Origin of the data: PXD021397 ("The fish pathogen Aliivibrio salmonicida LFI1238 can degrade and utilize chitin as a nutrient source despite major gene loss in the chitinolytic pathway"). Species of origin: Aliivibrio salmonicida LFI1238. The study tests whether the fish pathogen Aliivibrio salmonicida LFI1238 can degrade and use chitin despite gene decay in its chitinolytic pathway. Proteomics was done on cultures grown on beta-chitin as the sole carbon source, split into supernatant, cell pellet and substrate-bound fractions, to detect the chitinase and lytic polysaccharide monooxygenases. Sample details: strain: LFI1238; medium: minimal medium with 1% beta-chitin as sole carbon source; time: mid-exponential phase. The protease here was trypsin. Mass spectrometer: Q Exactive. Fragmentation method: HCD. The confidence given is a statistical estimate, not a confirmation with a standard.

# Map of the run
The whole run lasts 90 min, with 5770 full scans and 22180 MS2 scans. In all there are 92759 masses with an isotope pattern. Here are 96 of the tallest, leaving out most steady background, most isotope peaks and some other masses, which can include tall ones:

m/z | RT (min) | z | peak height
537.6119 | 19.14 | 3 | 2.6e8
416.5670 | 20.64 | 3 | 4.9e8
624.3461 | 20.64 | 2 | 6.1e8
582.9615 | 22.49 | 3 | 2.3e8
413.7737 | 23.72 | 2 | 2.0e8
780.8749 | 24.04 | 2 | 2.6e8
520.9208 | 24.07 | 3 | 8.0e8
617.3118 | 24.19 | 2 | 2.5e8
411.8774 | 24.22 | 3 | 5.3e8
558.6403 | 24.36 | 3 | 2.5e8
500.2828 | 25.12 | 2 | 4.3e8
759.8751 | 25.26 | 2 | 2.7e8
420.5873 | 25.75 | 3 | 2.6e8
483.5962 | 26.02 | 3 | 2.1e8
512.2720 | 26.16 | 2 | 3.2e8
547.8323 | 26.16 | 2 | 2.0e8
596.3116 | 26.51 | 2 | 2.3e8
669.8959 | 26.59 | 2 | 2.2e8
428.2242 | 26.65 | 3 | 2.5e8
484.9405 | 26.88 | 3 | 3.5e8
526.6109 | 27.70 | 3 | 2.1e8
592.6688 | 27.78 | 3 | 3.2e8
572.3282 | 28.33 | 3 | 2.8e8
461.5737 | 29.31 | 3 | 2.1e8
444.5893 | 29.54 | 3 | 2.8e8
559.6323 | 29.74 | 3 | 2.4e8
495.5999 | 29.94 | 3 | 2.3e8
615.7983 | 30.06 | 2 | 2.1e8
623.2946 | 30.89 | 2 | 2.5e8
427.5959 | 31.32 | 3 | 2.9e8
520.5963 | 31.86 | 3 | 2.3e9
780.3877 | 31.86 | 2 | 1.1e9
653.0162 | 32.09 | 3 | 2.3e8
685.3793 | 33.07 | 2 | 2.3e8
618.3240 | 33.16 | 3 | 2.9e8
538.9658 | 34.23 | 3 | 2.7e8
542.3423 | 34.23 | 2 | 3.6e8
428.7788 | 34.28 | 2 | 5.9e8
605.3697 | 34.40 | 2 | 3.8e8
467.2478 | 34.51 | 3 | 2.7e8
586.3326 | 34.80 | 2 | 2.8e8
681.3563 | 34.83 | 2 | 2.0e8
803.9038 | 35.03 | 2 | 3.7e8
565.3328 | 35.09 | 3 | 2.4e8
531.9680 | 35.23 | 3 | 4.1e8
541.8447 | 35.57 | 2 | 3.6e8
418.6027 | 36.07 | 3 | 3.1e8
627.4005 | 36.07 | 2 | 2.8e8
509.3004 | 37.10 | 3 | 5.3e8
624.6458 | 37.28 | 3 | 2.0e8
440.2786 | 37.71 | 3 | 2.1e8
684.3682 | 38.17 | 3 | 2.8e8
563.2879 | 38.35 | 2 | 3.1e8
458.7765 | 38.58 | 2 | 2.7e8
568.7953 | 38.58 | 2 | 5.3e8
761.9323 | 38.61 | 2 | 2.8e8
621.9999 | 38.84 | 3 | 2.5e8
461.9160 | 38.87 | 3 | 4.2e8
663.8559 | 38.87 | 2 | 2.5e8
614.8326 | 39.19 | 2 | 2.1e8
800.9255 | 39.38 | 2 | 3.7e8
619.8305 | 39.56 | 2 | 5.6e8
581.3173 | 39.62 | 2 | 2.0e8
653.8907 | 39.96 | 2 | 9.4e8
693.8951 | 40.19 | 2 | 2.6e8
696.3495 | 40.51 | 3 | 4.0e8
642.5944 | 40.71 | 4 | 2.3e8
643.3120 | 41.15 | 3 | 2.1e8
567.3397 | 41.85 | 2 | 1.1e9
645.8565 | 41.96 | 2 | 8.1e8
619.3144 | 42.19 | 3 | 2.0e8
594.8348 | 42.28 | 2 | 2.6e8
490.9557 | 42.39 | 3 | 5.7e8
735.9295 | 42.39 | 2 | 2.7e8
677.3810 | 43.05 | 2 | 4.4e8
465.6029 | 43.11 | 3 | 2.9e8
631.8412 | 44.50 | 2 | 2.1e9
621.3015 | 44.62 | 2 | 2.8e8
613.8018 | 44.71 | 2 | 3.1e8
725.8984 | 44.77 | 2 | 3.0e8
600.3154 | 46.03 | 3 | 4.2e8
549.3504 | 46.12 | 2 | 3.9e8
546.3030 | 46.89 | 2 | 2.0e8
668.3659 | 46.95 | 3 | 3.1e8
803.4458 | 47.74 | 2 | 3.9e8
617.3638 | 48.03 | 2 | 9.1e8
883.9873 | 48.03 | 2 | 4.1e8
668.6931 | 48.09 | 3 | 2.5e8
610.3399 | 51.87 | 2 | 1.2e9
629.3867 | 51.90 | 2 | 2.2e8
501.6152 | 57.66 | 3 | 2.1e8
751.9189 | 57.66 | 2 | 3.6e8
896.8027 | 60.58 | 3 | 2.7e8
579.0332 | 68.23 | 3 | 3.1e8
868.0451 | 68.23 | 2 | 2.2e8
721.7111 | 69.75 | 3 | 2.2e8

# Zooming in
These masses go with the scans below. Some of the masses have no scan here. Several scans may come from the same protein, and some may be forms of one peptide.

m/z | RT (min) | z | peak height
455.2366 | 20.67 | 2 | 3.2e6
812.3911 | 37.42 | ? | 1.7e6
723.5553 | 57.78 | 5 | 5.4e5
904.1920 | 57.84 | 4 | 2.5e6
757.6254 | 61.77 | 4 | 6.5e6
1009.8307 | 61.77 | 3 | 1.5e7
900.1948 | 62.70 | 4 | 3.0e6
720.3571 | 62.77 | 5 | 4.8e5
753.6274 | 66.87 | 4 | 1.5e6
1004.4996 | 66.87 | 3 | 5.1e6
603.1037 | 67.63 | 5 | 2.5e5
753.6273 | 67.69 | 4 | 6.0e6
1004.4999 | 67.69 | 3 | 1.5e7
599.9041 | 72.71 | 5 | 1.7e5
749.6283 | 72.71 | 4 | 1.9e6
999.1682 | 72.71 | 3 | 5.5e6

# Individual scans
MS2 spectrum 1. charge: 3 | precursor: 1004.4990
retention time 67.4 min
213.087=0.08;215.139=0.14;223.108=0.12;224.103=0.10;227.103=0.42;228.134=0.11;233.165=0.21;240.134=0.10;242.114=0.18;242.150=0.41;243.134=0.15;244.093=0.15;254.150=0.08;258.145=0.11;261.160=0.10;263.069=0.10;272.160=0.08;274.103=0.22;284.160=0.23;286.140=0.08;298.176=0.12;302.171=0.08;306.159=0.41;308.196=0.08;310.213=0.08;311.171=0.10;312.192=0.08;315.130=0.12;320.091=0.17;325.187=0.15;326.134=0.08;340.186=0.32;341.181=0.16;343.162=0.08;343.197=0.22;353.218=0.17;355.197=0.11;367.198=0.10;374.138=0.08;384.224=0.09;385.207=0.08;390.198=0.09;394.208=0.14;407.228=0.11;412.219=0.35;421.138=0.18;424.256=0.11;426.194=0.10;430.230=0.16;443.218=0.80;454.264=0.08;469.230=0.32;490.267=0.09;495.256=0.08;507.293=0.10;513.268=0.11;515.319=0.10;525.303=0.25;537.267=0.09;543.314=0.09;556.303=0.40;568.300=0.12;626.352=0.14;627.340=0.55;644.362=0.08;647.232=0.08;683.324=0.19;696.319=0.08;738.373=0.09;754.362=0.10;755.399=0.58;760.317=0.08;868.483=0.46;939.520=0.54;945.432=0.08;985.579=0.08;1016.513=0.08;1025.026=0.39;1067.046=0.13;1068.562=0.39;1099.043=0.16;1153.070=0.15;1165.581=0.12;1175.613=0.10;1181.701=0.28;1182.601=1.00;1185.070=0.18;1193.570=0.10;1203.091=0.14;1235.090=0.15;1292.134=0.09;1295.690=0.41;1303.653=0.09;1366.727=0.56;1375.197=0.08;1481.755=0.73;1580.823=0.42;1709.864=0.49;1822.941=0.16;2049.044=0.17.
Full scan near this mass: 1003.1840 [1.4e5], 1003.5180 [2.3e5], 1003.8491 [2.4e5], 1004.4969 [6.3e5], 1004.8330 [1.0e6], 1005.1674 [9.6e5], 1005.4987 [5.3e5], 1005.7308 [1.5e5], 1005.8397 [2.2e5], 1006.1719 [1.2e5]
Peak identities: 215.139 = internal LT, 227.103 = internal PE, 228.134 = internal IN, 242.150 = b_3, 243.134 = internal EI, 244.093 = internal NE, 254.150 = internal LTG-H2O, 263.069 = internal DM(+15.99), 272.160 = internal LTG, 274.103 = internal TGD, 284.160 = internal TSL-H2O, 286.140 = internal VDA, 302.171 = internal TSL, 306.159 = y_2, 315.130 = internal NEA, 320.091 = internal GDM(+15.99), 325.187 = b_4-H2O, 340.186 = internal PEI, 343.197 = b_4, 374.138 = internal M(+15.99)PE, 384.224 = internal ALQA, 412.219 = b_5-H2O, 421.138 = internal TGDM(+15.99), 426.194 = y_3-NH3, 430.230 = b_5, 443.218 = y_3, 469.230 = internal PEIE, 515.319 = a_6, 525.303 = b_6-H2O, 543.314 = b_6, 556.303 = y_4, 568.300 = internal PEIEV, 626.352 = b_7-H2O, 627.340 = y_5, 644.362 = b_7, 683.324 = internal PEIEVD, 738.373 = y_6-NH3, 755.399 = y_6, 868.483 = y_7, 939.520 = y_8, 945.432 = b_10-H2O, 1016.513 = y_18-NH3^2, 1025.026 = y_18^2, 1068.562 = y_9, 1165.581 = y_10-NH3, 1182.601 = y_10, 1203.091 = y_22-CH4SO^2, 1235.090 = y_22^2, 1295.690 = y_11, 1366.727 = y_12, 1481.755 = y_13, 1580.823 = y_14, 1709.864 = y_15, 1822.941 = y_16, 2049.044 = y_18
Proposed peptide: GIATSLTGDM(+15.99)PEIEVDAINEALQALHMR [99%]

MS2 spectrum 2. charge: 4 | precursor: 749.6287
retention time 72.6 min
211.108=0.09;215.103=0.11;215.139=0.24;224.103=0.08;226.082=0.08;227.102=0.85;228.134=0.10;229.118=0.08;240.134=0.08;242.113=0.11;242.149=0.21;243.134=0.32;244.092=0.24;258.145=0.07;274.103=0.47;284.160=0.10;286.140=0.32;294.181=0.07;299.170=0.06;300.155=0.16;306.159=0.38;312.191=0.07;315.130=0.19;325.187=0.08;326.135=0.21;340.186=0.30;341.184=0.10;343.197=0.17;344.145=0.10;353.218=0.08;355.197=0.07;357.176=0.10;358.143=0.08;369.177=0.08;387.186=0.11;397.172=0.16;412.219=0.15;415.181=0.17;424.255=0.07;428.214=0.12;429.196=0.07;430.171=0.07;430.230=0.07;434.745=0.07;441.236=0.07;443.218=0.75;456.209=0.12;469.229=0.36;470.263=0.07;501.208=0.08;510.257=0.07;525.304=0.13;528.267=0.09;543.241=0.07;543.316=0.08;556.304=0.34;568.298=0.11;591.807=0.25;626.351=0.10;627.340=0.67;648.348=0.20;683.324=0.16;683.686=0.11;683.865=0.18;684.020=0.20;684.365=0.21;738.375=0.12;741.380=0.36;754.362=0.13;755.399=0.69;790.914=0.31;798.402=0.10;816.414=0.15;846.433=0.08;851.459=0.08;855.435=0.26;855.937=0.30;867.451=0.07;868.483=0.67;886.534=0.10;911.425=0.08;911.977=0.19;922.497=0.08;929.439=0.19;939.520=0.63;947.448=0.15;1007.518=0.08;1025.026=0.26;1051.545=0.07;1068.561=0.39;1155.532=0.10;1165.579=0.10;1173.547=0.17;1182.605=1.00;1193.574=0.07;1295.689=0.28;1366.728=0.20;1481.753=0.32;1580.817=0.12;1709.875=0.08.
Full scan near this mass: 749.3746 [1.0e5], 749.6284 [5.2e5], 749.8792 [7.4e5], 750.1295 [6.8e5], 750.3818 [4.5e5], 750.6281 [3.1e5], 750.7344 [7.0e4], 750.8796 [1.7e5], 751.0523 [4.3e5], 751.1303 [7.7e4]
Compared with scan 1, this peptide measures about 15.99 Da lighter. The peaks in common include scan 1's y_9, y_10, y_11, y_12, y_13, y_14, y_15 and y_18^2.
Peak identities: 211.108 = internal EV-H2O, 215.103 = internal VD, 215.139 = internal LT, 226.082 = internal NE-H2O, 227.102 = internal PE, 228.134 = internal IN, 229.118 = internal EV, 242.149 = b_3, 243.134 = internal EI, 244.092 = internal NE, 274.103 = internal TGD, 286.140 = internal VDA, 299.170 = internal AIN, 300.155 = internal DAI, 306.159 = y_2, 315.130 = internal NEA, 325.187 = b_4-H2O, 326.135 = internal EVD-H2O, 340.186 = internal PEI, 343.197 = b_4, 344.145 = internal EVD, 357.176 = internal INE, 358.143 = internal MPE, 387.186 = internal LTGD, 412.219 = b_5-H2O, 415.181 = internal EVDA, 428.214 = internal AINE, 430.230 = b_5, 434.745 = y_7^2, 443.218 = y_3, 469.229 = internal PEIE, 470.263 = y_8^2, 525.304 = b_6-H2O, 543.316 = b_6, 556.304 = y_4, 568.298 = internal PEIEV, 591.807 = y_10^2, 626.351 = b_7-H2O, 627.340 = y_5, 648.348 = y_11^2, 683.324 = internal PEIEVD, 683.686 = y_18^3, 683.865 = y_12^2, 684.020 = y_18^3 isotope, 684.365 = y_12^2 isotope, 738.375 = y_6-NH3, 741.380 = y_13^2, 755.399 = y_6, 790.914 = y_14^2, 798.402 = b_9-H2O, 816.414 = b_9, 846.433 = y_15-H2O^2, 851.459 = y_7-NH3, 855.435 = y_15^2, 855.937 = y_15^2 isotope, 868.483 = y_7, 911.977 = y_16^2, 922.497 = y_8-NH3, 929.439 = b_10-H2O, 939.520 = y_8, 947.448 = b_10, 1025.026 = y_18^2, 1051.545 = y_9-NH3, 1068.561 = y_9, 1155.532 = b_12-H2O, 1165.579 = y_10-NH3, 1173.547 = b_12, 1182.605 = y_10, 1295.689 = y_11, 1366.728 = y_12, 1481.753 = y_13, 1580.817 = y_14, 1709.875 = y_15
Proposed peptide: GIATSLTGDMPEIEVDAINEALQALHMR [99%]

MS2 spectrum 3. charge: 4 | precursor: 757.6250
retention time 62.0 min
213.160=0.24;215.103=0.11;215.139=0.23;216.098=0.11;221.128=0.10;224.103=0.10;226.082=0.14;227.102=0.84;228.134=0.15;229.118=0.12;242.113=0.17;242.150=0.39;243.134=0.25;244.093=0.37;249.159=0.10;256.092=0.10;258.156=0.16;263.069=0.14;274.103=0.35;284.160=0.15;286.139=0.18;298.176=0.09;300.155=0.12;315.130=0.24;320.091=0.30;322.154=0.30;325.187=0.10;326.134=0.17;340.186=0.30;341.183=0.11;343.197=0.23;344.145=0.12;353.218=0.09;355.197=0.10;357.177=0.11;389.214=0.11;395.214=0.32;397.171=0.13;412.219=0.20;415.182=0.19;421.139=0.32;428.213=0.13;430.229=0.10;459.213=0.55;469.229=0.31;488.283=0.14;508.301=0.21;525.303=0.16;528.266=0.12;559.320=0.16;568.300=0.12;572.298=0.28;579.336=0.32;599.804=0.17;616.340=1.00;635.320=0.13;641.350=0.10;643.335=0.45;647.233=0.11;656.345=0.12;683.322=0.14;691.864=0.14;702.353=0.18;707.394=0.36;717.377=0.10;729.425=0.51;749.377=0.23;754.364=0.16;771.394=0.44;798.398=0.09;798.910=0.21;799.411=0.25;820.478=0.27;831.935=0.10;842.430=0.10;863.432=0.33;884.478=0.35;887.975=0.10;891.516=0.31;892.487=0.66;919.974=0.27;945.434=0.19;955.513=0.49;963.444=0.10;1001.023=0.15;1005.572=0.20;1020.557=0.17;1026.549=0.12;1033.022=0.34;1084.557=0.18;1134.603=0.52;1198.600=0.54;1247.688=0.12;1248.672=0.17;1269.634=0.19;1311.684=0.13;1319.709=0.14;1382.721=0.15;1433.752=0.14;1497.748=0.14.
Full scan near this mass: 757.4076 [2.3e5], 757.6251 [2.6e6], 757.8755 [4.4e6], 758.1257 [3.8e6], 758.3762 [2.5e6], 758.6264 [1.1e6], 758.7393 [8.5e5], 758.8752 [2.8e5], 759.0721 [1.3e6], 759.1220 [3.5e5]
Compared with scan 1, this peptide measures about 16.00 Da heavier. Shared peaks include scan 1's b_3, b_4 and b_5. Moved by the same mass: that scan's y_2 to 322.154, y_3 to 459.213, y_4 to 572.298, y_5 to 643.335, y_6 to 771.394.
Peak identities: 242.150 = b_3, 256.092 = internal TGD-H2O, 258.156 = y_2-CH4SO, 274.103 = internal TGD, 286.139 = internal VDA, 300.155 = internal DAI, 315.130 = internal NEA, 320.091 = internal GDM(+15.99), 322.154 = y_2, 325.187 = b_4-H2O, 326.134 = internal EVD-H2O, 340.186 = internal PEI, 343.197 = b_4, 344.145 = internal EVD, 357.177 = internal INE, 395.214 = y_3-CH4SO, 412.219 = b_5-H2O, 415.182 = internal EVDA, 421.139 = internal TGDM(+15.99), 428.213 = internal AINE, 430.229 = b_5, 459.213 = y_3, 469.229 = internal PEIE, 508.301 = y_4-CH4SO, 525.303 = b_6-H2O, 568.300 = internal PEIEV, 572.298 = y_4, 579.336 = y_5-CH4SO, 599.804 = y_10^2, 643.335 = y_5, 656.345 = y_11^2, 683.322 = internal PEIEVD, 691.864 = y_12^2, 707.394 = y_6-CH4SO, 717.377 = y_13-CH4SO^2, 749.377 = y_13^2, 754.364 = y_6-NH3, 771.394 = y_6, 798.398 = b_9-H2O, 798.910 = y_14^2, 799.411 = y_14^2 isotope, 820.478 = y_7-CH4SO, 863.432 = y_15^2, 884.478 = y_7, 887.975 = y_16-CH4SO^2, 891.516 = y_8-CH4SO, 919.974 = y_16^2, 945.434 = b_10-H2O, 955.513 = y_8, 963.444 = b_10, 1001.023 = y_18-CH4SO^2, 1020.557 = y_9-CH4SO, 1033.022 = y_18^2, 1084.557 = y_9, 1134.603 = y_10-CH4SO, 1198.600 = y_10, 1247.688 = y_11-CH4SO, 1311.684 = y_11, 1382.721 = y_12, 1433.752 = y_13-CH4SO, 1497.748 = y_13
Proposed peptide: GIATSLTGDM(+15.99)PEIEVDAINEALQALHM(+15.99)R [99%]

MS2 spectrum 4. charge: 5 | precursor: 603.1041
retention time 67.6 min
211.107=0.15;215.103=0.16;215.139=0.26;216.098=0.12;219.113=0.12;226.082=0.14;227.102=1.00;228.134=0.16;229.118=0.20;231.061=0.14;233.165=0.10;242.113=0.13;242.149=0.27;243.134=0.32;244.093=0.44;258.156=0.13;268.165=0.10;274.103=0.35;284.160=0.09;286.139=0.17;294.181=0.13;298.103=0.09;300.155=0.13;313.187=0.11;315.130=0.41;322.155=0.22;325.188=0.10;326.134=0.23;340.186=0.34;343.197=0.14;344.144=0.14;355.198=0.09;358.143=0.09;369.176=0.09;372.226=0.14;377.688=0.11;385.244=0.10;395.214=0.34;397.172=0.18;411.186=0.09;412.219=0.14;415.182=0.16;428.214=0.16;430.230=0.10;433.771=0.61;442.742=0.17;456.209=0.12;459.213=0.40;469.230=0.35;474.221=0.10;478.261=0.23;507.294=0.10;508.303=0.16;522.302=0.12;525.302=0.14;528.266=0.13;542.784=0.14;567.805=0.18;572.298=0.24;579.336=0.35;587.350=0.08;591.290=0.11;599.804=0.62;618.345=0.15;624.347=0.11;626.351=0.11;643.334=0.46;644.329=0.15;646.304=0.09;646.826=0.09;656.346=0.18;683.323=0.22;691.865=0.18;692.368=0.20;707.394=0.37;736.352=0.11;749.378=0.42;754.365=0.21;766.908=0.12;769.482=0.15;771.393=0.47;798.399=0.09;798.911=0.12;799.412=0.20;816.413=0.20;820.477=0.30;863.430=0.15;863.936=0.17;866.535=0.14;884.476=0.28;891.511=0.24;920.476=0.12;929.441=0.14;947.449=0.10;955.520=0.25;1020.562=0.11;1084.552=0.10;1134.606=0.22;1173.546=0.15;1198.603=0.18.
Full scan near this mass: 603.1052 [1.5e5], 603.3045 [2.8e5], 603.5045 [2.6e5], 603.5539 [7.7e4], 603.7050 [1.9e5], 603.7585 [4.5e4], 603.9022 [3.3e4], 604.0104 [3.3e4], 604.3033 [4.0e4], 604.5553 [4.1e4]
The same neutral mass as scan 1, in a different charge state and at about the same time. A modification may sit on another residue here, which would move the fragments between the two sites. Shared peaks include that scan's b_3, b_4 and b_5.
Peak identities: 242.149 = b_3, 258.156 = y_2-CH4SO, 274.103 = internal TGD, 286.139 = internal VDA, 300.155 = internal DAI, 313.187 = internal ALQ, 315.130 = internal NEA, 322.155 = y_2, 325.188 = b_4-H2O, 326.134 = internal EVD-H2O, 340.186 = internal PEI, 343.197 = b_4, 344.144 = internal EVD, 358.143 = internal MPE, 377.688 = y_6-NH3^2, 395.214 = y_3-CH4SO, 412.219 = b_5-H2O, 415.182 = internal EVDA, 428.214 = internal AINE, 430.230 = b_5, 442.742 = y_7^2, 459.213 = y_3, 469.230 = internal PEIE, 478.261 = y_8^2, 508.303 = y_4-CH4SO, 525.302 = b_6-H2O, 542.784 = y_9^2, 567.805 = y_10-CH4SO^2, 572.298 = y_4, 579.336 = y_5-CH4SO, 591.290 = y_10-NH3^2, 599.804 = y_10^2, 624.347 = y_11-CH4SO^2, 626.351 = b_7-H2O, 643.334 = y_5, 656.346 = y_11^2, 683.323 = internal PEIEVD, 691.865 = y_12^2, 692.368 = y_12^2 isotope, 707.394 = y_6-CH4SO, 749.378 = y_13^2, 754.365 = y_6-NH3, 766.908 = y_14-CH4SO^2, 771.393 = y_6, 798.399 = b_9-H2O, 798.911 = y_14^2, 799.412 = y_14^2 isotope, 816.413 = b_9, 820.477 = y_7-CH4SO, 863.430 = y_15^2, 863.936 = y_15^2 isotope, 884.476 = y_7, 891.511 = y_8-CH4SO, 929.441 = b_10-H2O, 947.449 = b_10, 955.520 = y_8, 1020.562 = y_9-CH4SO, 1084.552 = y_9, 1134.606 = y_10-CH4SO, 1173.546 = b_12, 1198.603 = y_10
Proposed peptide: GIATSLTGDMPEIEVDAINEALQALHM(+15.99)R [99%]

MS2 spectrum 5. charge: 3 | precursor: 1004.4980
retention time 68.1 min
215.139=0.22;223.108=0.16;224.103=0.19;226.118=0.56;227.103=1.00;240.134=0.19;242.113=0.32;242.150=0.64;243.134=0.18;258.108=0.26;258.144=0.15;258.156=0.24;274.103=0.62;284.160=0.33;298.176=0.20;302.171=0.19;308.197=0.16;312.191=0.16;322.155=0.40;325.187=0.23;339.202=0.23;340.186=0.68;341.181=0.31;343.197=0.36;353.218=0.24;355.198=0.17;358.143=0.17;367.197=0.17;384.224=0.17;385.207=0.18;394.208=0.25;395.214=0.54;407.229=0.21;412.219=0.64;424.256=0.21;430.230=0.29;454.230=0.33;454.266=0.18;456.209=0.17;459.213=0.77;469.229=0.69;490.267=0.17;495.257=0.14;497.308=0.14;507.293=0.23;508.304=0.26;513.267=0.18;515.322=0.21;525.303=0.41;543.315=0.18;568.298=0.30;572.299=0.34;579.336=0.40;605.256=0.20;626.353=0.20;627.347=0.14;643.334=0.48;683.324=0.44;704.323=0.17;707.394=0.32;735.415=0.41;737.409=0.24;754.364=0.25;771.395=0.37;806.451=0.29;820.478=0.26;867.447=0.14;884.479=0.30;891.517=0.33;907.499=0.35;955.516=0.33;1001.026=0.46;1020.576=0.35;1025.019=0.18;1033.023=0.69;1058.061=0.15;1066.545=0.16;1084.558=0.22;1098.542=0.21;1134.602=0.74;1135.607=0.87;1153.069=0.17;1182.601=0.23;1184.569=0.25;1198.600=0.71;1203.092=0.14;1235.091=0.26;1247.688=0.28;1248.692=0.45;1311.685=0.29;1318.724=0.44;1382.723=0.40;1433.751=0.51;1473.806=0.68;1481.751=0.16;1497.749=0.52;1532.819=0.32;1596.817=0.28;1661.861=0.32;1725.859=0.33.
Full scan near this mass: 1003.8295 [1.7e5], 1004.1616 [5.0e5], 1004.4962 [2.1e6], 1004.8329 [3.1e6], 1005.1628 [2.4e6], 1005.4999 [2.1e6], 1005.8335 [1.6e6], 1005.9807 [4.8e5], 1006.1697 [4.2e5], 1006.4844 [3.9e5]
The same precursor as scan 1. A modification may sit on another residue here, which would move the fragments between the two sites. Shared peaks include that scan's b_3, b_4, b_5, b_6 and y_22^2.
Peak identities: 242.150 = b_3, 258.156 = y_2-CH4SO, 274.103 = internal TGD, 284.160 = internal TSL-H2O, 302.171 = internal TSL, 322.155 = y_2, 325.187 = b_4-H2O, 340.186 = internal PEI, 343.197 = b_4, 358.143 = internal MPE, 384.224 = internal ALQA, 395.214 = y_3-CH4SO, 412.219 = b_5-H2O, 430.230 = b_5, 459.213 = y_3, 469.229 = internal PEIE, 515.322 = a_6, 525.303 = b_6-H2O, 543.315 = b_6, 568.298 = internal PEIEV, 572.299 = y_4, 579.336 = y_5-CH4SO, 626.353 = b_7-H2O, 643.334 = y_5, 683.324 = internal PEIEVD, 707.394 = y_6-CH4SO, 754.364 = y_6-NH3, 771.395 = y_6, 820.478 = y_7-CH4SO, 867.447 = y_7-NH3, 884.479 = y_7, 891.517 = y_8-CH4SO, 955.516 = y_8, 1001.026 = y_18-CH4SO^2, 1033.023 = y_18^2, 1066.545 = y_9-H2O, 1084.558 = y_9, 1098.542 = y_19^2, 1134.602 = y_10-CH4SO, 1135.607 = y_10-CH4SO isotope, 1184.569 = y_21^2, 1198.600 = y_10, 1203.092 = y_22-CH4SO^2, 1235.091 = y_22^2, 1247.688 = y_11-CH4SO, 1311.685 = y_11, 1318.724 = y_12-CH4SO, 1382.723 = y_12, 1433.751 = y_13-CH4SO, 1497.749 = y_13, 1532.819 = y_14-CH4SO, 1596.817 = y_14, 1661.861 = y_15-CH4SO, 1725.859 = y_15
Proposed peptide: GIATSLTGDMPEIEVDAINEALQALHM(+15.99)R [99%]

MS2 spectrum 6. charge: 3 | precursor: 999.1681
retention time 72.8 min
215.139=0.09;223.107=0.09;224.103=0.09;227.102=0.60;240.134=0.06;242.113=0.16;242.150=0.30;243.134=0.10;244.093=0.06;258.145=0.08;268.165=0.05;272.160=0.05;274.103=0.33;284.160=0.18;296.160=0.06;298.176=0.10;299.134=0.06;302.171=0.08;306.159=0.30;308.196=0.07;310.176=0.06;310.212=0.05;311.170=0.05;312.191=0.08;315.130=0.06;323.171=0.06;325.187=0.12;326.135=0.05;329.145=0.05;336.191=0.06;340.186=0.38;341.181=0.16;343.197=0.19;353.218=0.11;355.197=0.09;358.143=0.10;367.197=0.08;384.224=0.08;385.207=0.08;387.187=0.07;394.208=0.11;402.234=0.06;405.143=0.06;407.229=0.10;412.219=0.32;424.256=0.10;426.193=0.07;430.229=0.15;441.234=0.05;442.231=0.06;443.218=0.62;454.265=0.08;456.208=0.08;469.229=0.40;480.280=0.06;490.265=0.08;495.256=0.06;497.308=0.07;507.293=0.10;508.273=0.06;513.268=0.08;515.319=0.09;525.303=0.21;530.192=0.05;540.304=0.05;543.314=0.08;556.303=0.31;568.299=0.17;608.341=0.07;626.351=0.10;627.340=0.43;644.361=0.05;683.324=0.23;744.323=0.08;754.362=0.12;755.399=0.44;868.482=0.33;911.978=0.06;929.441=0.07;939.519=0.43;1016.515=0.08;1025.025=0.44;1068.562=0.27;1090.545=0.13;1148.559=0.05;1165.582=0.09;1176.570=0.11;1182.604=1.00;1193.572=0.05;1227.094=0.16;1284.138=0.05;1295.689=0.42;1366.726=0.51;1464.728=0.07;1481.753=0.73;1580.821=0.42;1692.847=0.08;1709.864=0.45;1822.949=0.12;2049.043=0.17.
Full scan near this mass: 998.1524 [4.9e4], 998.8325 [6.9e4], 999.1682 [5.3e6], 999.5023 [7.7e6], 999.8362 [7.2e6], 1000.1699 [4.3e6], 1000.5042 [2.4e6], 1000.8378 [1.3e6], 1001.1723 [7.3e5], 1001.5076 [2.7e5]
Same neutral mass as scan 2, at another charge and at about the same time. Recurring here: scan 2's y_10, y_11, y_12, y_13, y_14, y_15, y_16^2 and y_18^2.
Peak identities: 215.139 = internal LT, 227.102 = internal PE, 242.150 = b_3, 243.134 = internal EI, 244.093 = internal NE, 272.160 = internal LTG, 274.103 = internal TGD, 284.160 = internal TSL-H2O, 302.171 = internal TSL, 306.159 = y_2, 315.130 = internal NEA, 325.187 = b_4-H2O, 340.186 = internal PEI, 343.197 = b_4, 358.143 = internal MPE, 384.224 = internal ALQA, 387.187 = internal LTGD, 402.234 = a_5, 405.143 = internal TGDM, 412.219 = b_5-H2O, 426.193 = y_3-NH3, 430.229 = b_5, 442.231 = internal EALQ, 443.218 = y_3, 469.229 = internal PEIE, 515.319 = a_6, 525.303 = b_6-H2O, 543.314 = b_6, 556.303 = y_4, 568.299 = internal PEIEV, 626.351 = b_7-H2O, 627.340 = y_5, 644.361 = b_7, 683.324 = internal PEIEVD, 755.399 = y_6, 868.482 = y_7, 911.978 = y_16^2, 929.441 = b_10-H2O, 939.519 = y_8, 1016.515 = y_18-NH3^2, 1025.025 = y_18^2, 1068.562 = y_9, 1090.545 = y_19^2, 1165.582 = y_10-NH3, 1176.570 = y_21^2, 1182.604 = y_10, 1227.094 = y_22^2, 1295.689 = y_11, 1366.726 = y_12, 1464.728 = y_13-NH3, 1481.753 = y_13, 1580.821 = y_14, 1692.847 = y_15-NH3, 1709.864 = y_15, 1822.949 = y_16, 2049.043 = y_18
Proposed peptide: GIATSLTGDMPEIEVDAINEALQALHMR [99%]

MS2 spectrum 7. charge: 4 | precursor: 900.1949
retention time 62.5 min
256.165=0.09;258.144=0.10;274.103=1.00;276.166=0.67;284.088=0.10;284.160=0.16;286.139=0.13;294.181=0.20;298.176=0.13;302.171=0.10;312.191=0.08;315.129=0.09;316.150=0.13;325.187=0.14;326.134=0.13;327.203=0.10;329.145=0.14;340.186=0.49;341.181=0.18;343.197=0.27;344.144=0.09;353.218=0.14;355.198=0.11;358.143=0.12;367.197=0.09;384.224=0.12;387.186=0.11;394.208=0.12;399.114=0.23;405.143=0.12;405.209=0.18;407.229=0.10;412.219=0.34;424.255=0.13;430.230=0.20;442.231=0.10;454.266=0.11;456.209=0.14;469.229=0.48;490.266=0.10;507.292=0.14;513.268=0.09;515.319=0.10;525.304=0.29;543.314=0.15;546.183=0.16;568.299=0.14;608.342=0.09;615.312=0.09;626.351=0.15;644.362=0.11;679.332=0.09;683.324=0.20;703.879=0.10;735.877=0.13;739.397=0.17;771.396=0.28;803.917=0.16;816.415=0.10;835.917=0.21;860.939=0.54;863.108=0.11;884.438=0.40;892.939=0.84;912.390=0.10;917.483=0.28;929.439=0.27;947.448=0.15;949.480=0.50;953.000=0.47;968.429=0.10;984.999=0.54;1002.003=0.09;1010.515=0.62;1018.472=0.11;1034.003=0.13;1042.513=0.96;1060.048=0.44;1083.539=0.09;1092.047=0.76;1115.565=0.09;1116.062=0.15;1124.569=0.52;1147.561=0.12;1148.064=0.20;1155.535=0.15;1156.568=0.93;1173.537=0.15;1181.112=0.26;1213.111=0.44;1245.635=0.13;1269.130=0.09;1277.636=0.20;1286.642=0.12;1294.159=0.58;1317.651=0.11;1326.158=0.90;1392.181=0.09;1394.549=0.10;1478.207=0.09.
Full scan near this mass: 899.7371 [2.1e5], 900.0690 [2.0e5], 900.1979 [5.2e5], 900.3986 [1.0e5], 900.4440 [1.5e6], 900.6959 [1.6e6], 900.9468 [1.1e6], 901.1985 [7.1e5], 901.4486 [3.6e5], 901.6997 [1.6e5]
Relative to scan 4, this peptide measures about 586.27 Da heavier. Recurring here: scan 4's b_4, b_5, b_9, b_10 and b_12. Moved by the same mass, divided by the ion's charge: that scan's y_7^2 to 735.877 (y_12^2 here), y_8^2 to 771.396 (y_13^2 here), y_9^2 to 835.917 (y_14^2 here), y_10^2 to 892.939 (y_15^2 here), y_11^2 to 949.480 (y_16^2 here).
Peak identities: 274.103 = internal TGD, 276.166 = y_2, 284.160 = internal TSL-H2O, 286.139 = internal VDA, 302.171 = internal TSL, 315.129 = internal NEA, 325.187 = b_4-H2O, 326.134 = internal EVD-H2O, 340.186 = internal PEI, 343.197 = b_4, 344.144 = internal EVD, 358.143 = internal MPE, 384.224 = internal ALQA, 387.186 = internal LTGD, 405.143 = internal TGDM, 405.209 = y_3, 412.219 = b_5-H2O, 430.230 = b_5, 442.231 = internal EALQ, 469.229 = internal PEIE, 515.319 = a_6, 525.304 = b_6-H2O, 543.314 = b_6, 568.299 = internal PEIEV, 615.312 = y_10^2, 626.351 = b_7-H2O, 644.362 = b_7, 679.332 = y_11^2, 683.324 = internal PEIEVD, 703.879 = y_12-CH4SO^2, 735.877 = y_12^2, 739.397 = y_13-CH4SO^2, 771.396 = y_13^2, 803.917 = y_14-CH4SO^2, 816.415 = b_9, 835.917 = y_14^2, 860.939 = y_15-CH4SO^2, 884.438 = y_23^3, 892.939 = y_15^2, 917.483 = y_16-CH4SO^2, 929.439 = b_10-H2O, 947.448 = b_10, 949.480 = y_16^2, 953.000 = y_17-CH4SO^2, 984.999 = y_17^2, 1010.515 = y_18-CH4SO^2, 1034.003 = y_18-NH3^2, 1042.513 = y_18^2, 1060.048 = y_19-CH4SO^2, 1083.539 = y_19-NH3^2, 1092.047 = y_19^2, 1124.569 = y_20-CH4SO^2, 1147.561 = y_20-H2O^2, 1148.064 = y_20-NH3^2, 1155.535 = b_12-H2O, 1156.568 = y_20^2, 1173.537 = b_12, 1181.112 = y_21-CH4SO^2, 1213.111 = y_21^2, 1245.635 = y_22-CH4SO^2, 1269.130 = y_22-NH3^2, 1277.636 = y_22^2, 1294.159 = y_23-CH4SO^2, 1317.651 = y_23-NH3^2, 1326.158 = y_23^2
Proposed peptide: GIATSLTGDMPEIEVDAINEALQALHM(+15.99)RAEETR [99%]

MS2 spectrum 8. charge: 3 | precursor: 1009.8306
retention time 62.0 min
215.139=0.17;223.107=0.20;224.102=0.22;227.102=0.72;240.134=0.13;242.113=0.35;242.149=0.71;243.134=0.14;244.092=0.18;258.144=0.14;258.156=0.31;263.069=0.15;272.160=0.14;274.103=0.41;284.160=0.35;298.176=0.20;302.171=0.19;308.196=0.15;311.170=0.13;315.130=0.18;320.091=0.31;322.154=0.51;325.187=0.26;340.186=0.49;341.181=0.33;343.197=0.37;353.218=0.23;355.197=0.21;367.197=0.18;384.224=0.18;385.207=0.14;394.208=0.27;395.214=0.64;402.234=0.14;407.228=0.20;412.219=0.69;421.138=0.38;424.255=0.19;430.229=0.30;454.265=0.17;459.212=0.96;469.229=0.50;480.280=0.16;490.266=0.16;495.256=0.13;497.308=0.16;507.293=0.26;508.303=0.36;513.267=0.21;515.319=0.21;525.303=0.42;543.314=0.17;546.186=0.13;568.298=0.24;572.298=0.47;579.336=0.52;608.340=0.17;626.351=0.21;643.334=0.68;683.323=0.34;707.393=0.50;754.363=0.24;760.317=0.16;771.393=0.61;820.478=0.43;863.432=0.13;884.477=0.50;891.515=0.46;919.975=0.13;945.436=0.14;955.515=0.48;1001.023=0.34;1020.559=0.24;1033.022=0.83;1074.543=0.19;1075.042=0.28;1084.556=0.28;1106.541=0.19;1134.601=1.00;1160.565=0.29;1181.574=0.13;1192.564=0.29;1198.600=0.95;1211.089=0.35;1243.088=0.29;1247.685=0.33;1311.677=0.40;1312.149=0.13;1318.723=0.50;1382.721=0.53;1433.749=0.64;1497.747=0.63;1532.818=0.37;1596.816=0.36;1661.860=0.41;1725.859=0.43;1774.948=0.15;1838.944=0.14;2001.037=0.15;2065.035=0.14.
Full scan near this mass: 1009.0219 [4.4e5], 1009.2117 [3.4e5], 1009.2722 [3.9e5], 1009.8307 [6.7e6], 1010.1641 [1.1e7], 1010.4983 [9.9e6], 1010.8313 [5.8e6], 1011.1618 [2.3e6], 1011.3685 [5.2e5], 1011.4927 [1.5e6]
The same neutral mass as scan 3, at another charge and at about the same time. Shared peaks include that scan's y_9, y_10, y_11, y_12, y_13, y_15^2, y_16^2 and y_18^2.
Peak identities: 215.139 = internal LT, 227.102 = internal PE, 242.149 = b_3, 243.134 = internal EI, 244.092 = internal NE, 258.156 = y_2-CH4SO, 263.069 = internal DM(+15.99), 272.160 = internal LTG, 274.103 = internal TGD, 284.160 = internal TSL-H2O, 302.171 = internal TSL, 315.130 = internal NEA, 320.091 = internal GDM(+15.99), 322.154 = y_2, 325.187 = b_4-H2O, 340.186 = internal PEI, 343.197 = b_4, 384.224 = internal ALQA, 395.214 = y_3-CH4SO, 402.234 = a_5, 412.219 = b_5-H2O, 421.138 = internal TGDM(+15.99), 430.229 = b_5, 459.212 = y_3, 469.229 = internal PEIE, 508.303 = y_4-CH4SO, 515.319 = a_6, 525.303 = b_6-H2O, 543.314 = b_6, 568.298 = internal PEIEV, 572.298 = y_4, 579.336 = y_5-CH4SO, 626.351 = b_7-H2O, 643.334 = y_5, 683.323 = internal PEIEVD, 707.393 = y_6-CH4SO, 754.363 = y_6-NH3, 771.393 = y_6, 820.478 = y_7-CH4SO, 863.432 = y_15^2, 884.477 = y_7, 891.515 = y_8-CH4SO, 919.975 = y_16^2, 945.436 = b_10-H2O, 955.515 = y_8, 1001.023 = y_18-CH4SO^2, 1020.559 = y_9-CH4SO, 1033.022 = y_18^2, 1074.543 = y_19-CH4SO^2, 1075.042 = y_19-CH4SO^2 isotope, 1084.556 = y_9, 1106.541 = y_19^2, 1134.601 = y_10-CH4SO, 1160.565 = y_21-CH4SO^2, 1181.574 = y_10-NH3, 1192.564 = y_21^2, 1198.600 = y_10, 1211.089 = y_22-CH4SO^2, 1243.088 = y_22^2, 1247.685 = y_11-CH4SO, 1311.677 = y_11, 1318.723 = y_12-CH4SO, 1382.721 = y_12, 1433.749 = y_13-CH4SO, 1497.747 = y_13, 1532.818 = y_14-CH4SO, 1596.816 = y_14, 1661.860 = y_15-CH4SO, 1725.859 = y_15, 1774.948 = y_16-CH4SO, 1838.944 = y_16, 2001.037 = y_18-CH4SO, 2065.035 = y_18
Proposed peptide: GIATSLTGDM(+15.99)PEIEVDAINEALQALHM(+15.99)R [99%]

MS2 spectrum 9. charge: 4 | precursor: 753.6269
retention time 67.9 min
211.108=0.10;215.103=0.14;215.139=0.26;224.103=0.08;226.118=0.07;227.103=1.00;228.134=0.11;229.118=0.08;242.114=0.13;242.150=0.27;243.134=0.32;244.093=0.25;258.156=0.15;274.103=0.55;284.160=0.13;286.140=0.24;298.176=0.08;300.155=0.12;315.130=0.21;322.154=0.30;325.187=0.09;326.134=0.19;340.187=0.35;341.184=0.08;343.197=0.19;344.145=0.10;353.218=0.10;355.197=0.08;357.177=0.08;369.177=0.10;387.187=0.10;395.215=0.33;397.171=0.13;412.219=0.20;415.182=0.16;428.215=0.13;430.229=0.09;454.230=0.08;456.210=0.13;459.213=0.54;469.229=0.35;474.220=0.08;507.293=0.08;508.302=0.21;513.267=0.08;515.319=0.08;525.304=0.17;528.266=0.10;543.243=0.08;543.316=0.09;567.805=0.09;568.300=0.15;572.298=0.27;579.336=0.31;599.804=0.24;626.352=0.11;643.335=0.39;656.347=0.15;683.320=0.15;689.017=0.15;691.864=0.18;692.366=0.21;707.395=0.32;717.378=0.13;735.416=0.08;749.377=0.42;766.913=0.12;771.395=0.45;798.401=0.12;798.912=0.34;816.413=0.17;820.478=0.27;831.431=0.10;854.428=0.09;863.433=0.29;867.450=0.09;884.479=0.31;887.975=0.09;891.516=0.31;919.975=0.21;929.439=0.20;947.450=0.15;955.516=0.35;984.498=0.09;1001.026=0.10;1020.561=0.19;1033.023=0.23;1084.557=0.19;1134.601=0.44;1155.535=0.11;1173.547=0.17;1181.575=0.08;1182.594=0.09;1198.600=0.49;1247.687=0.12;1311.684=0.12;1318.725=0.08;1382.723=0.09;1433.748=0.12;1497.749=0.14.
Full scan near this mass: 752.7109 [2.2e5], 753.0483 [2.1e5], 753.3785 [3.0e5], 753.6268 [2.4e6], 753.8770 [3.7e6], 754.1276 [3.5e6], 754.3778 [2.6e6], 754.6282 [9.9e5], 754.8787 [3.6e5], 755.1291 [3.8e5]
The same neutral mass as scan 1, at another charge and at about the same time. A modification may sit on another residue here, which would move the fragments between the two sites. Recurring here: scan 1's b_3, b_4, b_5 and b_6.
Peak identities: 211.108 = internal EV-H2O, 215.103 = internal VD, 215.139 = internal LT, 227.103 = internal PE, 228.134 = internal IN, 229.118 = internal EV, 242.150 = b_3, 243.134 = internal EI, 244.093 = internal NE, 258.156 = y_2-CH4SO, 274.103 = internal TGD, 286.140 = internal VDA, 300.155 = internal DAI, 315.130 = internal NEA, 322.154 = y_2, 325.187 = b_4-H2O, 326.134 = internal EVD-H2O, 340.187 = internal PEI, 343.197 = b_4, 344.145 = internal EVD, 357.177 = internal INE, 387.187 = internal LTGD, 395.215 = y_3-CH4SO, 412.219 = b_5-H2O, 415.182 = internal EVDA, 428.215 = internal AINE, 430.229 = b_5, 459.213 = y_3, 469.229 = internal PEIE, 508.302 = y_4-CH4SO, 515.319 = a_6, 525.304 = b_6-H2O, 543.316 = b_6, 567.805 = y_10-CH4SO^2, 568.300 = internal PEIEV, 572.298 = y_4, 579.336 = y_5-CH4SO, 599.804 = y_10^2, 626.352 = b_7-H2O, 643.335 = y_5, 656.347 = y_11^2, 683.320 = internal PEIEVD, 689.017 = y_18^3, 691.864 = y_12^2, 692.366 = y_12^2 isotope, 707.395 = y_6-CH4SO, 717.378 = y_13-CH4SO^2, 749.377 = y_13^2, 766.913 = y_14-CH4SO^2, 771.395 = y_6, 798.401 = b_9-H2O, 798.912 = y_14^2, 816.413 = b_9, 820.478 = y_7-CH4SO, 831.431 = y_15-CH4SO^2, 854.428 = y_15-H2O^2, 863.433 = y_15^2, 867.450 = y_7-NH3, 884.479 = y_7, 887.975 = y_16-CH4SO^2, 891.516 = y_8-CH4SO, 919.975 = y_16^2, 929.439 = b_10-H2O, 947.450 = b_10, 955.516 = y_8, 984.498 = y_17^2, 1001.026 = y_18-CH4SO^2, 1020.561 = y_9-CH4SO, 1033.023 = y_18^2, 1084.557 = y_9, 1134.601 = y_10-CH4SO, 1155.535 = b_12-H2O, 1173.547 = b_12, 1181.575 = y_10-NH3, 1198.600 = y_10, 1247.687 = y_11-CH4SO, 1311.684 = y_11, 1318.725 = y_12-CH4SO, 1382.723 = y_12, 1433.748 = y_13-CH4SO, 1497.749 = y_13
Proposed peptide: GIATSLTGDMPEIEVDAINEALQALHM(+15.99)R [99%]

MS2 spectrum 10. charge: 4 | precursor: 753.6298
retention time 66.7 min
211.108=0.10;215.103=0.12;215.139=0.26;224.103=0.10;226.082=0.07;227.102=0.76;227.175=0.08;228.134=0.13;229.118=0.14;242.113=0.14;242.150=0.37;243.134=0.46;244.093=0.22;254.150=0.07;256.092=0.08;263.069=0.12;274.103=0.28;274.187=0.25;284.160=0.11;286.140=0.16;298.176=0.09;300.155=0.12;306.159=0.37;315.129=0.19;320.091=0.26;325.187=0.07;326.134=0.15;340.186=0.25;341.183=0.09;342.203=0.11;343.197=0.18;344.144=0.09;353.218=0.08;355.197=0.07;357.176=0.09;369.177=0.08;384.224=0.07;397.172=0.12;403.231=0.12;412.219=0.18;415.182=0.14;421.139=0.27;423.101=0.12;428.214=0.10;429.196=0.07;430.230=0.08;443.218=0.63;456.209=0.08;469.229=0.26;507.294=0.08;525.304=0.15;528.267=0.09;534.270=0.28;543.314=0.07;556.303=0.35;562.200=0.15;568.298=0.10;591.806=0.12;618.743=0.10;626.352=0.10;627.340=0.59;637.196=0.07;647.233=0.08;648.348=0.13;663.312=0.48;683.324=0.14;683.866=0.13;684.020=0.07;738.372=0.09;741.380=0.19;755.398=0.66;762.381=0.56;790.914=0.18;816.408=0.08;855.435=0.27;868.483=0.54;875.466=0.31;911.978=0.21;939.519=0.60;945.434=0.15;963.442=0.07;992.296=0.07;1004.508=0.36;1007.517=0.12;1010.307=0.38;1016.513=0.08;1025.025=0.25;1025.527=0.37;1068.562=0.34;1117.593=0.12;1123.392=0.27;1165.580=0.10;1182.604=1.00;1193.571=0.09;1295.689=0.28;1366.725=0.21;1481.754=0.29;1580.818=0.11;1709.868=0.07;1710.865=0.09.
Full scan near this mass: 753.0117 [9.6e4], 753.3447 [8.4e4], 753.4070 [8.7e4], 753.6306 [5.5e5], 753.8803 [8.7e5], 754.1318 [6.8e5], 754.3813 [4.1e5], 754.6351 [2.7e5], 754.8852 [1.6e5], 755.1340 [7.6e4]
Same neutral mass as scan 4, at another charge. A modification may sit on another residue here, which would move the fragments between the two sites. Shared peaks include that scan's b_3, b_4, b_5 and b_9.
Peak identities: 211.108 = internal EV-H2O, 215.103 = internal VD, 215.139 = internal LT, 226.082 = internal NE-H2O, 227.102 = internal PE, 228.134 = internal IN, 229.118 = internal EV, 242.150 = b_3, 243.134 = internal EI, 244.093 = internal NE, 256.092 = internal TGD-H2O, 263.069 = internal DM(+15.99), 274.103 = internal TGD, 286.140 = internal VDA, 300.155 = internal DAI, 306.159 = y_2, 315.129 = internal NEA, 320.091 = internal GDM(+15.99), 325.187 = b_4-H2O, 326.134 = internal EVD-H2O, 340.186 = internal PEI, 342.203 = internal IEV, 343.197 = b_4, 344.144 = internal EVD, 357.176 = internal INE, 384.224 = internal ALQA, 412.219 = b_5-H2O, 415.182 = internal EVDA, 421.139 = internal TGDM(+15.99), 428.214 = internal AINE, 430.230 = b_5, 443.218 = y_3, 469.229 = internal PEIE, 525.304 = b_6-H2O, 543.314 = b_6, 556.303 = y_4, 568.298 = internal PEIEV, 591.806 = y_10^2, 626.352 = b_7-H2O, 627.340 = y_5, 648.348 = y_11^2, 683.324 = internal PEIEVD, 683.866 = y_12^2, 738.372 = y_6-NH3, 741.380 = y_13^2, 755.398 = y_6, 790.914 = y_14^2, 816.408 = b_9, 855.435 = y_15^2, 868.483 = y_7, 911.978 = y_16^2, 939.519 = y_8, 945.434 = b_10-H2O, 963.442 = b_10, 1016.513 = y_18-NH3^2, 1025.025 = y_18^2, 1025.527 = y_18^2 isotope, 1068.562 = y_9, 1165.580 = y_10-NH3, 1182.604 = y_10, 1295.689 = y_11, 1366.725 = y_12, 1481.754 = y_13, 1580.818 = y_14, 1709.868 = y_15, 1710.865 = y_15 isotope
Proposed peptide: GIATSLTGDM(+15.99)PEIEVDAINEALQALHMR [99%]

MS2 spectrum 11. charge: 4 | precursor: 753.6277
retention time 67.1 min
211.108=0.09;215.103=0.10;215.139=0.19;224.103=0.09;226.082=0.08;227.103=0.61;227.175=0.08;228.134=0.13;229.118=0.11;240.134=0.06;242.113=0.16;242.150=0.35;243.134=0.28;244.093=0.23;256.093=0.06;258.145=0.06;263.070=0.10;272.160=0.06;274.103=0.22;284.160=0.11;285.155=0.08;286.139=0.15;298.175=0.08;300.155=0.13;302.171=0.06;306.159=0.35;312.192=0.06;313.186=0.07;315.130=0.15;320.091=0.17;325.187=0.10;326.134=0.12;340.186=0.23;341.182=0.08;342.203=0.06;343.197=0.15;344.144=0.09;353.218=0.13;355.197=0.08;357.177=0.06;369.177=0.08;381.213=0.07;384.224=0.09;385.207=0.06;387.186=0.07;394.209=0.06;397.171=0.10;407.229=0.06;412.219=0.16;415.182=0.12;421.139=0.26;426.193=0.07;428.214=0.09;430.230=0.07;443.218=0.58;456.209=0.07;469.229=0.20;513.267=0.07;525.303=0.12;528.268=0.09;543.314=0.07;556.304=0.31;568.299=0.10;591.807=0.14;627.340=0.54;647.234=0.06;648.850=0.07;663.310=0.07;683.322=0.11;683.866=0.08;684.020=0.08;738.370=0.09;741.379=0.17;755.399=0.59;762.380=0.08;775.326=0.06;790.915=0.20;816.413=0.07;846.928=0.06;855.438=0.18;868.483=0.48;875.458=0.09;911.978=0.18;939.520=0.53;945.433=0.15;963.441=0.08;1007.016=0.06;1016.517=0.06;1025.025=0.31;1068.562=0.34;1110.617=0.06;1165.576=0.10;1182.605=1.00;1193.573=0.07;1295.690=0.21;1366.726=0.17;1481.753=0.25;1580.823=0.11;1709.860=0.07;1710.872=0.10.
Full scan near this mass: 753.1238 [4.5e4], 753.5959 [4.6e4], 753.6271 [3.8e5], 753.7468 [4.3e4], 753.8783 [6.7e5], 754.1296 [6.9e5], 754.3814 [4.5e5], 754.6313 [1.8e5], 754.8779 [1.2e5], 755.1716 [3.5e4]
The same neutral mass as scan 4, in a different charge state and at about the same time. A modification may sit on another residue here, which would move the fragments between the two sites. Shared peaks include that scan's b_3, b_4, b_5 and b_9.
Peak identities: 211.108 = internal EV-H2O, 215.103 = internal VD, 215.139 = internal LT, 226.082 = internal NE-H2O, 227.103 = internal PE, 228.134 = internal IN, 229.118 = internal EV, 242.150 = b_3, 243.134 = internal EI, 244.093 = internal NE, 256.093 = internal TGD-H2O, 263.070 = internal DM(+15.99), 272.160 = internal LTG, 274.103 = internal TGD, 284.160 = internal TSL-H2O, 286.139 = internal VDA, 300.155 = internal DAI, 302.171 = internal TSL, 306.159 = y_2, 313.186 = internal ALQ, 315.130 = internal NEA, 320.091 = internal GDM(+15.99), 325.187 = b_4-H2O, 326.134 = internal EVD-H2O, 340.186 = internal PEI, 342.203 = internal IEV, 343.197 = b_4, 344.144 = internal EVD, 357.177 = internal INE, 384.224 = internal ALQA, 387.186 = internal LTGD, 412.219 = b_5-H2O, 415.182 = internal EVDA, 421.139 = internal TGDM(+15.99), 426.193 = y_3-NH3, 428.214 = internal AINE, 430.230 = b_5, 443.218 = y_3, 469.229 = internal PEIE, 525.303 = b_6-H2O, 543.314 = b_6, 556.304 = y_4, 568.299 = internal PEIEV, 591.807 = y_10^2, 627.340 = y_5, 683.322 = internal PEIEVD, 683.866 = y_12^2, 738.370 = y_6-NH3, 741.379 = y_13^2, 755.399 = y_6, 790.915 = y_14^2, 816.413 = b_9, 846.928 = y_15-NH3^2, 855.438 = y_15^2, 868.483 = y_7, 911.978 = y_16^2, 939.520 = y_8, 945.433 = b_10-H2O, 963.441 = b_10, 1016.517 = y_18-NH3^2, 1025.025 = y_18^2, 1068.562 = y_9, 1165.576 = y_10-NH3, 1182.605 = y_10, 1295.690 = y_11, 1366.726 = y_12, 1481.753 = y_13, 1580.823 = y_14, 1709.860 = y_15, 1710.872 = y_15 isotope
Proposed peptide: GIATSLTGDM(+15.99)PEIEVDAINEALQALHMR [99%]

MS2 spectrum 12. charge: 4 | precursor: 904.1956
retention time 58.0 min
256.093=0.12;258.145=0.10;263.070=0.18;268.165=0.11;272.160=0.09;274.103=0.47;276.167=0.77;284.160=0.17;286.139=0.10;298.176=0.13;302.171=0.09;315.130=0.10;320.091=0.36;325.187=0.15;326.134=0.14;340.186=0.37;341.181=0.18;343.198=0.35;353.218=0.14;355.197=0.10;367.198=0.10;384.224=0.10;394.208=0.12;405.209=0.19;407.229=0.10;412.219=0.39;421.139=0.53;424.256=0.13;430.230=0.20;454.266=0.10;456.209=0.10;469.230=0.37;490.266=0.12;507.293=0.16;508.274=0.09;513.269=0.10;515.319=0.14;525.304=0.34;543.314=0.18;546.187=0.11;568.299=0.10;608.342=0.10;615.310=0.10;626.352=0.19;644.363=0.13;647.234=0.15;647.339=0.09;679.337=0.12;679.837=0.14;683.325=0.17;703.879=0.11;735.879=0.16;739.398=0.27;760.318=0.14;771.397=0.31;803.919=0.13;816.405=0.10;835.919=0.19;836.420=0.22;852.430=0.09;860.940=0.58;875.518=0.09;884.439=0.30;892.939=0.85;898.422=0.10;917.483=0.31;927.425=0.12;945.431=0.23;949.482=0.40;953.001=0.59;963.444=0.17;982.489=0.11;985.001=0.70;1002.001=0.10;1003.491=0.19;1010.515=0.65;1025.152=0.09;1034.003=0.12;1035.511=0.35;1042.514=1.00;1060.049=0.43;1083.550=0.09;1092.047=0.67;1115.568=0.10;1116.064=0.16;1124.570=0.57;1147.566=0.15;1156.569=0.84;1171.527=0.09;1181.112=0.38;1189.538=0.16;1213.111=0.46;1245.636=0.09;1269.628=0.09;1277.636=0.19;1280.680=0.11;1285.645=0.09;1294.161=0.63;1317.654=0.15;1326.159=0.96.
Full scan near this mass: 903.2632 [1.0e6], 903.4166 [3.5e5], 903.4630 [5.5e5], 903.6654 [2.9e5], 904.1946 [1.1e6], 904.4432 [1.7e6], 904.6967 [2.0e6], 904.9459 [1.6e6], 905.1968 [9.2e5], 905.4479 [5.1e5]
Against scan 7, the neutral mass is about 16.00 Da heavier. The peaks in common include scan 7's y_17^2, y_18^2, y_19^2, y_20^2, y_21^2, y_22^2, y_23^2 and y_23^3. Shifted by that mass: scan 7's b_10 to 963.444, b_12 to 1189.538.
Peak identities: 256.093 = internal TGD-H2O, 263.070 = internal DM(+15.99), 272.160 = internal LTG, 274.103 = internal TGD, 276.167 = y_2, 284.160 = internal TSL-H2O, 286.139 = internal VDA, 302.171 = internal TSL, 315.130 = internal NEA, 320.091 = internal GDM(+15.99), 325.187 = b_4-H2O, 340.186 = internal PEI, 343.198 = b_4, 384.224 = internal ALQA, 405.209 = y_3, 412.219 = b_5-H2O, 421.139 = internal TGDM(+15.99), 430.230 = b_5, 469.230 = internal PEIE, 515.319 = a_6, 525.304 = b_6-H2O, 543.314 = b_6, 568.299 = internal PEIEV, 615.310 = y_10^2, 626.352 = b_7-H2O, 644.363 = b_7, 647.339 = y_11-CH4SO^2, 679.337 = y_11^2, 679.837 = y_11^2 isotope, 683.325 = internal PEIEVD, 703.879 = y_12-CH4SO^2, 735.879 = y_12^2, 739.398 = y_13-CH4SO^2, 771.397 = y_13^2, 803.919 = y_14-CH4SO^2, 816.405 = b_9, 835.919 = y_14^2, 836.420 = y_14^2 isotope, 860.940 = y_15-CH4SO^2, 884.439 = y_23^3, 892.939 = y_15^2, 917.483 = y_16-CH4SO^2, 945.431 = b_10-H2O, 949.482 = y_16^2, 953.001 = y_17-CH4SO^2, 963.444 = b_10, 985.001 = y_17^2, 1010.515 = y_18-CH4SO^2, 1034.003 = y_18-NH3^2, 1042.514 = y_18^2, 1060.049 = y_19-CH4SO^2, 1092.047 = y_19^2, 1124.570 = y_20-CH4SO^2, 1147.566 = y_20-H2O^2, 1156.569 = y_20^2, 1171.527 = b_12-H2O, 1181.112 = y_21-CH4SO^2, 1189.538 = b_12, 1213.111 = y_21^2, 1245.636 = y_22-CH4SO^2, 1277.636 = y_22^2, 1294.161 = y_23-CH4SO^2, 1317.654 = y_23-NH3^2, 1326.159 = y_23^2
Proposed peptide: GIATSLTGDM(+15.99)PEIEVDAINEALQALHM(+15.99)RAEETR [99%]

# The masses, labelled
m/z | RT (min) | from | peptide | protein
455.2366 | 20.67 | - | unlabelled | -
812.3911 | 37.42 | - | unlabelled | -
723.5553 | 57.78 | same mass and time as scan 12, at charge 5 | GIATSLTGDM(+15.99)PEIEVDAINEALQALHM(+15.99)RAEETR | fklB
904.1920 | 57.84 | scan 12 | GIATSLTGDM(+15.99)PEIEVDAINEALQALHM(+15.99)RAEETR | fklB
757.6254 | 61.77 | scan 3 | GIATSLTGDM(+15.99)PEIEVDAINEALQALHM(+15.99)R | fklB
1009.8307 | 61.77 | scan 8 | GIATSLTGDM(+15.99)PEIEVDAINEALQALHM(+15.99)R | fklB
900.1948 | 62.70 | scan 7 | GIATSLTGDMPEIEVDAINEALQALHM(+15.99)RAEETR | fklB
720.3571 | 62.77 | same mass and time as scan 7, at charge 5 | GIATSLTGDMPEIEVDAINEALQALHM(+15.99)RAEETR | fklB
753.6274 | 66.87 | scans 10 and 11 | GIATSLTGDM(+15.99)PEIEVDAINEALQALHMR | fklB
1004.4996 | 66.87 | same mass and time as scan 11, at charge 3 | GIATSLTGDM(+15.99)PEIEVDAINEALQALHMR | fklB
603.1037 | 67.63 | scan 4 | GIATSLTGDMPEIEVDAINEALQALHM(+15.99)R | fklB
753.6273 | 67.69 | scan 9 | GIATSLTGDMPEIEVDAINEALQALHM(+15.99)R | fklB
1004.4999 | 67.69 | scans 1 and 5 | GIATSLTGDMPEIEVDAINEALQALHM(+15.99)R | fklB
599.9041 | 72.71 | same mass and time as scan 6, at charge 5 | GIATSLTGDMPEIEVDAINEALQALHMR | fklB
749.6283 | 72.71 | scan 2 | GIATSLTGDMPEIEVDAINEALQALHMR | fklB
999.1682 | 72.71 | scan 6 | GIATSLTGDMPEIEVDAINEALQALHMR | fklB

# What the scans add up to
- Scans 1, 2, 3, 4, 5, 6, 7, 8, 9, 10, 11 and 12: 2 peptides of Peptidyl-prolyl cis-trans isomerase (fklB, B6ELM8). These scans cover residues 41-73 of its 206 residues.